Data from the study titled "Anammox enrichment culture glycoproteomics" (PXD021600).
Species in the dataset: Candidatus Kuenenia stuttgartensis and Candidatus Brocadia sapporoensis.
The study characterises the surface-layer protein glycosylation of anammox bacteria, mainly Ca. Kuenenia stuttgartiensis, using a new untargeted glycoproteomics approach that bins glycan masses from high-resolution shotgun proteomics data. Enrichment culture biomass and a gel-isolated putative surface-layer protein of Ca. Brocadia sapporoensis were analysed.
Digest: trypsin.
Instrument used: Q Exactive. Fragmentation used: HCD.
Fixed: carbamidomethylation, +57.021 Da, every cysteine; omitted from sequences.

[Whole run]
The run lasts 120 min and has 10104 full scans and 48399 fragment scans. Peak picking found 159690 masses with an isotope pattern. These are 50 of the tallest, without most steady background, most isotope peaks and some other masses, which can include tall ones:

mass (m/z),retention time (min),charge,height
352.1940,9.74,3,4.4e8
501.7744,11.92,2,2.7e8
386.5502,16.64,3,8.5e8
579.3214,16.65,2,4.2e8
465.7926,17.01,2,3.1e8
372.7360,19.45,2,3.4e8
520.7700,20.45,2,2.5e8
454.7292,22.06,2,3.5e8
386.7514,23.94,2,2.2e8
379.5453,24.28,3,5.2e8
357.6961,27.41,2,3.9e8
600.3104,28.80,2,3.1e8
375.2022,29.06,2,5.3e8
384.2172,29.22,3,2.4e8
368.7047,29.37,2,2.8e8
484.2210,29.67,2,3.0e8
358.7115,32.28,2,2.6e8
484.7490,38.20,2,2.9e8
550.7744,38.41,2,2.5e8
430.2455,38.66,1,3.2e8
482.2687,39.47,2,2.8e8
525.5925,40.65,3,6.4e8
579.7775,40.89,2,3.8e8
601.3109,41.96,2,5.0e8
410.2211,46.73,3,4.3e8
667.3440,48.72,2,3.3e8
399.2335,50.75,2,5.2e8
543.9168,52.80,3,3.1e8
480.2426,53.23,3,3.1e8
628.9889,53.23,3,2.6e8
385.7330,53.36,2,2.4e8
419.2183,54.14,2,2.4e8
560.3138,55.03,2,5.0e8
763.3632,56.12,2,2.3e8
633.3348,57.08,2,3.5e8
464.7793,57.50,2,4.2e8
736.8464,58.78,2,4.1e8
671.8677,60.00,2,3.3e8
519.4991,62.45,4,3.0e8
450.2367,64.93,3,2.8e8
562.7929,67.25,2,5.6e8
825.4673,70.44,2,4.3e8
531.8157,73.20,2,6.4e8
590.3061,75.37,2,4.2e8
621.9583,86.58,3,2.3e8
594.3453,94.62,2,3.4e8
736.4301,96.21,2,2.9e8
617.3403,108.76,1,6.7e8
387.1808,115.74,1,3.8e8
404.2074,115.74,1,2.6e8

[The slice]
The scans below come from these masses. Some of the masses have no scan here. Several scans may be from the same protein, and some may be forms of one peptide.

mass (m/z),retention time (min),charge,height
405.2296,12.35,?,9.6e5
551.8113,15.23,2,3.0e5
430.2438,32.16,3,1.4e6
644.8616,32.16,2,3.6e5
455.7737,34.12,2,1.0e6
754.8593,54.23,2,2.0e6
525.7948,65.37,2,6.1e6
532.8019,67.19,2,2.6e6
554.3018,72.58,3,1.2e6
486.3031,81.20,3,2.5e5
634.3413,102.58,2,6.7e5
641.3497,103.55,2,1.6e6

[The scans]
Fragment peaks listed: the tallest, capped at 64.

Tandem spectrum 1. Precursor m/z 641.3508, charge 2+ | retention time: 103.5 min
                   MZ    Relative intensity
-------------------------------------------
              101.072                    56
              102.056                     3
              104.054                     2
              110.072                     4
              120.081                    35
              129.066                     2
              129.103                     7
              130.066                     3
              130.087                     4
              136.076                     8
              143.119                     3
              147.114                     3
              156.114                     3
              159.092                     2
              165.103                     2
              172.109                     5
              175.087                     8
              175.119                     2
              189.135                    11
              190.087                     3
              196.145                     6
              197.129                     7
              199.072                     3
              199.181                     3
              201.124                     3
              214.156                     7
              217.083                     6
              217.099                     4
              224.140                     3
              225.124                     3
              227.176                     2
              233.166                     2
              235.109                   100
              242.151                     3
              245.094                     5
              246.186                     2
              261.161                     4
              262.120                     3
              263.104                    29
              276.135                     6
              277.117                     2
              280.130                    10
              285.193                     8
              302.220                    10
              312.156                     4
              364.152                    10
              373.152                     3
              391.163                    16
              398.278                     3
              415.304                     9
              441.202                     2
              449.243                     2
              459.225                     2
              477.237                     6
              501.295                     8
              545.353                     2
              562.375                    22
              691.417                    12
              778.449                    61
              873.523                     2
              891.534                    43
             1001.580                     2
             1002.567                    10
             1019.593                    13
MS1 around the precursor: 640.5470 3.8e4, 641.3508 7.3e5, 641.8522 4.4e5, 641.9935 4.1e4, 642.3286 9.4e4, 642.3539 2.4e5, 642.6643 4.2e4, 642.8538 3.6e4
Assignments: 101.072 = imm(Q) | 102.056 = imm(E) | 120.081 = imm(F) | 172.109 = y1-NH3 | 189.135 = y1 | 199.072 = internal SE-H2O | 199.181 = internal LI-CO | 201.124 = internal LS | 214.156 = internal QL-CO | 217.083 = internal SE | 227.176 = internal LI | 233.166 = internal FL-CO | 235.109 = a2 | 242.151 = internal QL | 245.094 = b2-H2O | 261.161 = internal FL | 263.104 = b2 | 276.135 = internal FQ | 285.193 = y2-NH3 | 302.220 = y2 | 364.152 = internal SEF | 373.152 = b3-H2O | 391.163 = b3 | 398.278 = y3-NH3 | 415.304 = y3 | 477.237 = internal LSEF | 501.295 = y8-H2O^2 | 562.375 = y4 | 691.417 = y5 | 778.449 = y6 | 873.523 = y7-H2O | 891.534 = y7 | 1001.580 = y8-H2O | 1002.567 = y8-NH3 | 1019.593 = y8
First choice: DFQLSEFLIR[+14.0157]
Confidence: probable
Source protein: Small ribosomal subunit protein bS6 (RpsF, Q1Q7G9, Kuenenia stuttgartiensis)

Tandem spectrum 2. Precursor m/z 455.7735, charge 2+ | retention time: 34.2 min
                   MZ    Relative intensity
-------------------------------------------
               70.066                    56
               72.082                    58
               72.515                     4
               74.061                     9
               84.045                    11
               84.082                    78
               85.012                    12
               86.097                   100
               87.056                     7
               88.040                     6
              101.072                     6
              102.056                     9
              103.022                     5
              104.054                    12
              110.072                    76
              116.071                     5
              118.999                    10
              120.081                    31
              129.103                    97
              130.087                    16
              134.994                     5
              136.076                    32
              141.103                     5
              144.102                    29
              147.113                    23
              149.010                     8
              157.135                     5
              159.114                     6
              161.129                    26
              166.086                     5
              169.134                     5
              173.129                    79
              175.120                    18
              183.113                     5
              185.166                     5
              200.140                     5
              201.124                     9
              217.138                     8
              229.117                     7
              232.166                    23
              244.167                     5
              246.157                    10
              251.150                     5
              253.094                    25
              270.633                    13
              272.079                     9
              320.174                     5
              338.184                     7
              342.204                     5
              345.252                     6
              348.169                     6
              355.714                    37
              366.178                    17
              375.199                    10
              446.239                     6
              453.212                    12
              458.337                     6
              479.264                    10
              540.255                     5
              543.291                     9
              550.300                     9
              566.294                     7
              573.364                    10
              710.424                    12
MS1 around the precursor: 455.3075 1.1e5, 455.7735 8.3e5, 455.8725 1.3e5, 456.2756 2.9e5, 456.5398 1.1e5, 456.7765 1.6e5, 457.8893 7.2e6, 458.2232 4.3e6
Assignments: nothing assigned
First choice: no peptide assigned

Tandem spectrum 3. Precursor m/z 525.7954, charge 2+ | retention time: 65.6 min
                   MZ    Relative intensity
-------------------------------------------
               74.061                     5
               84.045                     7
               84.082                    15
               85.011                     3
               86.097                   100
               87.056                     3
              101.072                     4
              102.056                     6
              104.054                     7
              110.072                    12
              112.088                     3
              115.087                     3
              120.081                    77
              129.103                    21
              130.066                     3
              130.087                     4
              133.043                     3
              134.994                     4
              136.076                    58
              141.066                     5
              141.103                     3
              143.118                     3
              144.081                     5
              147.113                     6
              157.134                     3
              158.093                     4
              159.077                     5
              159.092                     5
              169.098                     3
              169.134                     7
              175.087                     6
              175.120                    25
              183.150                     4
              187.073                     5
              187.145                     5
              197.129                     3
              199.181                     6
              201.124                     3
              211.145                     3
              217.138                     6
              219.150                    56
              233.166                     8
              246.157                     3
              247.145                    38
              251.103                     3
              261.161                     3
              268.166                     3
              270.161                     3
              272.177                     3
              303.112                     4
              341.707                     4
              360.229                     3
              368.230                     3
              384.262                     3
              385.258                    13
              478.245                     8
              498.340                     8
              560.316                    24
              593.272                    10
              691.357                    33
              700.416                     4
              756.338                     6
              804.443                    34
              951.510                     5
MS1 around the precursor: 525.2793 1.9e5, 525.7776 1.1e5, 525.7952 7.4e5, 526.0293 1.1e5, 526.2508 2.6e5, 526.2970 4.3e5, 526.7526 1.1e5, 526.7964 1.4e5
Assignments: 74.061 = imm(T) | 86.097 = imm(L/I) | 87.056 = imm(N) | 104.054 = imm(M) | 112.088 = imm(R-NH3) | 120.081 = imm(F) | 158.093 = y1-NH3 | 175.120 = y1 | 219.150 = a2 | 233.166 = internal FL-CO | 247.145 = b2 | 261.161 = internal FL | 303.112 = internal MGN | 360.229 = b3 | 560.316 = y5 | 691.357 = y6 | 804.443 = y7 | 951.510 = y8
First choice: VFLMGNLTR
Confidence: confident
Source protein: Single-stranded DNA-binding protein (Ssb, Q1Q7I6, Kuenenia stuttgartiensis)

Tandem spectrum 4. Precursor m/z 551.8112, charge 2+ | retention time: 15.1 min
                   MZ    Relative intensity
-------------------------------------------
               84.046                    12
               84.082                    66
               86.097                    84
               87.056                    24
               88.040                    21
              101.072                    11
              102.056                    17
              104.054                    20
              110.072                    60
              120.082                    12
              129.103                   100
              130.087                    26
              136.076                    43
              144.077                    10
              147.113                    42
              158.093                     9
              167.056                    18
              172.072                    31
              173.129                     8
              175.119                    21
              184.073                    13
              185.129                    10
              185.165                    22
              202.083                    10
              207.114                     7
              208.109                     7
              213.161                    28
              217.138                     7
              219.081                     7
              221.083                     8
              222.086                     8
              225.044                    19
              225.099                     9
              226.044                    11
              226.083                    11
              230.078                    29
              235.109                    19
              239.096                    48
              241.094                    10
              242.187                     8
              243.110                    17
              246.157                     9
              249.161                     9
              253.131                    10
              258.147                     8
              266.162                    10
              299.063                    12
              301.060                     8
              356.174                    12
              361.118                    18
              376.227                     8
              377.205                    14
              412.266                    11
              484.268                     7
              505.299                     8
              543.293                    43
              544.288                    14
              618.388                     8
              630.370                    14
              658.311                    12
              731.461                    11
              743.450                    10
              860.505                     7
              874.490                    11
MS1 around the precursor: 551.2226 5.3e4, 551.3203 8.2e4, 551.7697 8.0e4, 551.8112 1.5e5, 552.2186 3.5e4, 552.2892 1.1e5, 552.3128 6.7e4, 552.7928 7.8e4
Assignments: 84.046 = imm(E-H2O) | 84.082 = imm(K-NH3) | 86.097 = imm(L/I) | 87.056 = a1 | 102.056 = imm(E) | 129.103 = y1-H2O | 130.087 = y1-NH3 | 144.077 = a2 | 147.113 = y1 | 172.072 = b2 | 225.099 = b3-H2O | 226.083 = b3-NH3 | 243.110 = b3 | 258.147 = y2-H2O | 377.205 = y3 | 505.299 = y4 | 543.293 = prec-NH3^2 | 618.388 = y5 | 860.505 = y7
First choice: NGAEILKTEK
Confidence: confident
Source protein: Small ribosomal subunit protein bS6 (RpsF, Q1Q7G9, Kuenenia stuttgartiensis)

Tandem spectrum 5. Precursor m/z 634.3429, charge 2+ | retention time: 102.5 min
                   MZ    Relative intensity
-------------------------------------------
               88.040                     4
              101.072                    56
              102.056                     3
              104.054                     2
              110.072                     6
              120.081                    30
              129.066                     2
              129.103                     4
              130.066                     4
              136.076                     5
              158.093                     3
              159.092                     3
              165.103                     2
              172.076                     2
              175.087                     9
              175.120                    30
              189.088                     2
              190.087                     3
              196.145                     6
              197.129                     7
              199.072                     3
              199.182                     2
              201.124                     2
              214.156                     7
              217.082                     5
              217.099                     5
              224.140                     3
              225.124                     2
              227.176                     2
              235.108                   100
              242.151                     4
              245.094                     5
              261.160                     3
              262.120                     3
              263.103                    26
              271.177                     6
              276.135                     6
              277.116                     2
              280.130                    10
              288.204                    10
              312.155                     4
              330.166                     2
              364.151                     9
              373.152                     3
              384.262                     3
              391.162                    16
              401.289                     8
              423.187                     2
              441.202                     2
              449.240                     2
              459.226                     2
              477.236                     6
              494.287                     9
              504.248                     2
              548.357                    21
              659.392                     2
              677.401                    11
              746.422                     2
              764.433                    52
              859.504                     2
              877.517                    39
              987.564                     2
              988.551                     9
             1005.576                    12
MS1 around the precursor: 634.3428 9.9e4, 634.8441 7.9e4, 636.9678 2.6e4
Relative to scan 1, this peptide measures about 14.02 Da lighter. Shared peaks include that scan's b2 and b3. Shifted by that mass: scan 1's y1 to 175.120, y2 to 288.204, y3 to 401.289, y4 to 548.357, y5 to 677.401.
Assignments: 88.040 = a1 | 101.072 = imm(Q) | 102.056 = imm(E) | 120.081 = imm(F) | 158.093 = y1-NH3 | 175.120 = y1 | 189.088 = internal SE-CO | 199.072 = internal SE-H2O | 199.182 = internal LI-CO | 201.124 = internal LS | 214.156 = internal QL-CO | 217.082 = internal SE | 227.176 = internal LI | 235.108 = a2 | 242.151 = internal QL | 245.094 = b2-H2O | 261.160 = internal FL | 263.103 = b2 | 271.177 = y2-NH3 | 276.135 = internal FQ | 288.204 = y2 | 312.155 = internal LSE-H2O | 330.166 = internal LSE | 364.151 = internal SEF | 373.152 = b3-H2O | 384.262 = y3-NH3 | 391.162 = b3 | 401.289 = y3 | 477.236 = internal LSEF | 494.287 = y8-H2O^2 | 504.248 = b4 | 548.357 = y4 | 659.392 = y5-H2O | 677.401 = y5 | 746.422 = y6-H2O | 764.433 = y6 | 859.504 = y7-H2O | 877.517 = y7 | 987.564 = y8-H2O | 988.551 = y8-NH3 | 1005.576 = y8
First choice: DFQLSEFLIR
Confidence: confident
Source protein: Small ribosomal subunit protein bS6 (RpsF, Q1Q7G9, Kuenenia stuttgartiensis)

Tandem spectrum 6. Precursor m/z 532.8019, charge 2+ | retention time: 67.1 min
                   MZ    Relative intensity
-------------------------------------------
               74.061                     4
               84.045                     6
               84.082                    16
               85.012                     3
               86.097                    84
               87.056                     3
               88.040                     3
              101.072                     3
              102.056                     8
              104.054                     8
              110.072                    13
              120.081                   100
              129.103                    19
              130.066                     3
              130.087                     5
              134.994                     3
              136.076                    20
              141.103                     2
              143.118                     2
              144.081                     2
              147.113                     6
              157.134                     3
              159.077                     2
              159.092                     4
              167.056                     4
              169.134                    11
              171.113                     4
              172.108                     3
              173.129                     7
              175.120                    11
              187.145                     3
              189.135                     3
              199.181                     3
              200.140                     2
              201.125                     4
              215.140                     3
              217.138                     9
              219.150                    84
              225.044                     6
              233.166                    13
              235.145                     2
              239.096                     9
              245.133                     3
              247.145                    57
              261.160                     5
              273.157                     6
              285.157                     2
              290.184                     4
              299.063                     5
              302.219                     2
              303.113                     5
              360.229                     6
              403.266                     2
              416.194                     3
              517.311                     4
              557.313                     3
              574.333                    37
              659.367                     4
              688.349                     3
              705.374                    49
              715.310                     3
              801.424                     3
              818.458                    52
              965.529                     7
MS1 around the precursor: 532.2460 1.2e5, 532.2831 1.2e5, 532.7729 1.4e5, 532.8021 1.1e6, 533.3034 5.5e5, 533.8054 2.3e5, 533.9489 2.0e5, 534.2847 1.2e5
Relative to scan 3, the neutral mass is about 14.01 Da heavier. Recurring here: that scan's b2 and b3. Moved by the same mass: scan 3's y1 to 189.135, y5 to 574.333, y6 to 705.374, y7 to 818.458, y8 to 965.529.
Assignments: 74.061 = imm(T) | 86.097 = imm(L/I) | 87.056 = imm(N) | 104.054 = imm(M) | 120.081 = imm(F) | 172.108 = y1-NH3 | 187.145 = internal LT-CO | 189.135 = y1 | 215.140 = internal LT | 217.138 = internal LM-CO | 219.150 = a2 | 233.166 = internal FL-CO | 245.133 = internal LM | 247.145 = b2 | 261.160 = internal FL | 273.157 = y2-NH3 | 285.157 = internal GNL | 290.184 = y2 | 303.113 = internal MGN | 360.229 = b3 | 403.266 = y3 | 517.311 = y4 | 574.333 = y5 | 688.349 = y6-NH3 | 705.374 = y6 | 801.424 = y7-NH3 | 818.458 = y7 | 965.529 = y8
First choice: VFLMGNLTR[+14.0157]
Confidence: probable
Source protein: Single-stranded DNA-binding protein (Ssb, Q1Q7I6, Kuenenia stuttgartiensis)

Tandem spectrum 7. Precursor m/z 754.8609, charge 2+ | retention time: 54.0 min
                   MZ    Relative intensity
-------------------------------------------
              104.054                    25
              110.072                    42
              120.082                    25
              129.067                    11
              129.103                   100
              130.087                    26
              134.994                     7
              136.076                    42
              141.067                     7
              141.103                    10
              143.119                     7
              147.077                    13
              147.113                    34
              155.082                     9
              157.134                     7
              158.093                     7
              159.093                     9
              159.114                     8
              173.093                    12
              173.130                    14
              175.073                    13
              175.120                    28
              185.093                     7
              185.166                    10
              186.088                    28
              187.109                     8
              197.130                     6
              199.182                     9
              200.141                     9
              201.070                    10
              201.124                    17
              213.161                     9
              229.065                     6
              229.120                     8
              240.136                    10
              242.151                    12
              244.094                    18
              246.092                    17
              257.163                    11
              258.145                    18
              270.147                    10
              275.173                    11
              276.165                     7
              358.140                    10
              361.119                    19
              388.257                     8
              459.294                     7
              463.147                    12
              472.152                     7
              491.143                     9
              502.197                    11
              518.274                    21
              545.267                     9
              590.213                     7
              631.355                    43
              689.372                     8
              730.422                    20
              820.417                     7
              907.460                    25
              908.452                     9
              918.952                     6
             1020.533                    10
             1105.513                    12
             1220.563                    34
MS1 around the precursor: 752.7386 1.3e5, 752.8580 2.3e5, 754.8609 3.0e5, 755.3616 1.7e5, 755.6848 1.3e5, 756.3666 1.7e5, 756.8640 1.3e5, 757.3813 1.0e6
Assignments: 104.054 = imm(M) | 129.103 = y1-H2O | 130.087 = y1-NH3 | 147.113 = y1 | 229.065 = b2-NH3 | 246.092 = b2 | 257.163 = y2-H2O | 258.145 = y2-NH3 | 275.173 = y2 | 361.119 = b3 | 388.257 = y3 | 459.294 = y4 | 472.152 = b4-NH3 | 820.417 = y7 | 907.460 = y8 | 1020.533 = y9
First choice: MNDQISMETAIQK
Confidence: confident
Source protein: Acetylglutamate kinase (argB, Q1PX84, Kuenenia stuttgartiensis)

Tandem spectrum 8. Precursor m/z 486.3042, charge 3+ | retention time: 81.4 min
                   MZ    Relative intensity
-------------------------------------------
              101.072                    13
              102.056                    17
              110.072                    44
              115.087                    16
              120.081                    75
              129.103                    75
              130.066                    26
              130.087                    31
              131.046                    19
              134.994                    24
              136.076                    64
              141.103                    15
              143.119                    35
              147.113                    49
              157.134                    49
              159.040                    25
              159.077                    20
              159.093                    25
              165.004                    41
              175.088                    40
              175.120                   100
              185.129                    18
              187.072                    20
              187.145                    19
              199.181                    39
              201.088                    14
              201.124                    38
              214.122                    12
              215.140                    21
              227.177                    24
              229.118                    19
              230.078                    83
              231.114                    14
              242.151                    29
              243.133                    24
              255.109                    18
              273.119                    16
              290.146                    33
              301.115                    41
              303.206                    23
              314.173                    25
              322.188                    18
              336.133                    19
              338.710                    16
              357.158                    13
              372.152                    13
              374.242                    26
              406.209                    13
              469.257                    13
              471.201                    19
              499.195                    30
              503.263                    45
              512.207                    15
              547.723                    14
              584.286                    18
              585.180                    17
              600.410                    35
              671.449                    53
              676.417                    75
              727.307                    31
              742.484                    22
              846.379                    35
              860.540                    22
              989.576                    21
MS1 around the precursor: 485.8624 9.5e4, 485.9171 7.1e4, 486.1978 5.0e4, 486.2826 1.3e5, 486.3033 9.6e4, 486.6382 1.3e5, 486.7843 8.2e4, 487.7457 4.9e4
Assignments: 101.072 = a2 | 102.056 = imm(E) | 136.076 = imm(Y) | 175.120 = y1 | 242.151 = b3 | 338.710 = y5^2 | 676.417 = y5 | 860.540 = y7 | 989.576 = y8
First choice: AGILLEALPYIKR
Confidence: probable
Source protein: Acetylglutamate kinase (argB, Q1PX84, Kuenenia stuttgartiensis)

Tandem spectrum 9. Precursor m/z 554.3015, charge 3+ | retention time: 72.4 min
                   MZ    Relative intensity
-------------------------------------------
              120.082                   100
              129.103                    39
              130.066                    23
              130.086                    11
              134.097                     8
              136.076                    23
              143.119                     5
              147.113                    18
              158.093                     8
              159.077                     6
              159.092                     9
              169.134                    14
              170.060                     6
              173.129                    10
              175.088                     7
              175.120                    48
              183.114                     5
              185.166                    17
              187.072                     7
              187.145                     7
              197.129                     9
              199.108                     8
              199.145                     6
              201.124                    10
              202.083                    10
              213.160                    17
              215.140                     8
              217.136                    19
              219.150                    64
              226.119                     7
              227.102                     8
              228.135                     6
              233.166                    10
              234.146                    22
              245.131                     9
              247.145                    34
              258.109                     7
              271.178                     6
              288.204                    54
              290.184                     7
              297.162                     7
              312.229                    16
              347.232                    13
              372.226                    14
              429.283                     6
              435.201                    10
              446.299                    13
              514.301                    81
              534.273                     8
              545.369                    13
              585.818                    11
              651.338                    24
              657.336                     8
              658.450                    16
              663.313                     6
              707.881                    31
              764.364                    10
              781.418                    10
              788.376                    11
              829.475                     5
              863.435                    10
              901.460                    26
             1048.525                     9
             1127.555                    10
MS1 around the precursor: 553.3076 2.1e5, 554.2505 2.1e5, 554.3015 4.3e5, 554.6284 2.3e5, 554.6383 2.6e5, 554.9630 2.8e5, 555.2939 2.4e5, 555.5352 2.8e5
Assignments: 120.082 = imm(F) | 158.093 = y1-NH3 | 175.120 = y1 | 187.145 = internal LT-CO | 197.129 = internal LT-H2O | 199.108 = internal PE-CO | 215.140 = internal LT | 217.136 = internal LM-CO | 219.150 = a2 | 227.102 = internal PE | 228.135 = internal NL | 245.131 = internal LM | 247.145 = b2 | 271.178 = y2-NH3 | 288.204 = y2 | 514.301 = y4 | 585.818 = y10^2 | 651.338 = y11^2 | 707.881 = y12^2 | 781.418 = y13^2
First choice: VFLMGNLTRDPELR
Confidence: confident
Source protein: Single-stranded DNA-binding protein (Ssb, Q1Q7I6, Kuenenia stuttgartiensis)

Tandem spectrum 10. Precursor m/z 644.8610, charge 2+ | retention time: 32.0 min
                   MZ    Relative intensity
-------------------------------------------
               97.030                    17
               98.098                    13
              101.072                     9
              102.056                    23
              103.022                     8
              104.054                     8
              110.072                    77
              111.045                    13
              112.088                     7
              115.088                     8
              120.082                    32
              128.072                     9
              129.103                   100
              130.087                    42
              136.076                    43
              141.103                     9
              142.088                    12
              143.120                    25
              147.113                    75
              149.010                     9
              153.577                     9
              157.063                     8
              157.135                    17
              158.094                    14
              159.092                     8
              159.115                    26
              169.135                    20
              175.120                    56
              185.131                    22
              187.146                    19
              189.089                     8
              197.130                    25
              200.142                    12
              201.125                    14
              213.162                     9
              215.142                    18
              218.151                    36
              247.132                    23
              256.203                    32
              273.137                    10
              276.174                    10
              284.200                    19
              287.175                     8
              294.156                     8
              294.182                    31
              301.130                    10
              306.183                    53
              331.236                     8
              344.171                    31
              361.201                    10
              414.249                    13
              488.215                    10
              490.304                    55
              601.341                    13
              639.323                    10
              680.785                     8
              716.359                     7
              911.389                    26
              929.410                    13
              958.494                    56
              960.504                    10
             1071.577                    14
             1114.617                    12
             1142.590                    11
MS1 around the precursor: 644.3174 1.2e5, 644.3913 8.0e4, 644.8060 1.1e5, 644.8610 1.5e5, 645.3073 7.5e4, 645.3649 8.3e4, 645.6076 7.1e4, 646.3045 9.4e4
Assignments: 102.056 = imm(E) | 112.088 = imm(R-NH3) | 129.103 = y1-H2O | 130.087 = y1-NH3 | 147.113 = y1 | 187.146 = a2 | 197.130 = b2-H2O | 200.142 = y2-H2O | 201.125 = y2-NH3 | 215.142 = b2 | 218.151 = y2 | 331.236 = y3 | 716.359 = b6 | 958.494 = b8 | 1071.577 = b9 | 1114.617 = a10 | 1142.590 = b10
First choice: ITDRETLEIAK
Confidence: confident
Source protein: Acetylglutamate kinase (argB, Q1PX84, Kuenenia stuttgartiensis)

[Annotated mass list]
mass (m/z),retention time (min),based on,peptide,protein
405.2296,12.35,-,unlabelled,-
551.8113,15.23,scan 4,NGAEILKTEK,RpsF
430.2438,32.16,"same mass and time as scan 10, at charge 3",ITDRETLEIAK,argB
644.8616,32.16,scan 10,ITDRETLEIAK,argB
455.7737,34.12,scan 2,unlabelled,-
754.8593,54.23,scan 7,MNDQISMETAIQK,argB
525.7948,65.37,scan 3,VFLMGNLTR,Ssb
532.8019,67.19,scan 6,VFLMGNLTR[+14.0157],Ssb
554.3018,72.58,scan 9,VFLMGNLTRDPELR,Ssb
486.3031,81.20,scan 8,AGILLEALPYIKR,argB
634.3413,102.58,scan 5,DFQLSEFLIR,RpsF
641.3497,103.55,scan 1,DFQLSEFLIR[+14.0157],RpsF

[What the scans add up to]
- Scans 1, 4 and 5: 2 peptides of Small ribosomal subunit protein bS6 (RpsF, Q1Q7G9, Kuenenia stuttgartiensis). These scans cover residues 33-42 and 78-87 of its 137 residues.
- Scans 3, 6 and 9: 2 peptides of Single-stranded DNA-binding protein (Ssb, Q1Q7I6, Kuenenia stuttgartiensis). These scans cover residues 7-20 of its 146 residues.
- Scans 7, 8 and 10: 3 peptides of Acetylglutamate kinase (argB, Q1PX84, Kuenenia stuttgartiensis). These scans cover residues 18-43 and 110-120 of its 318 residues.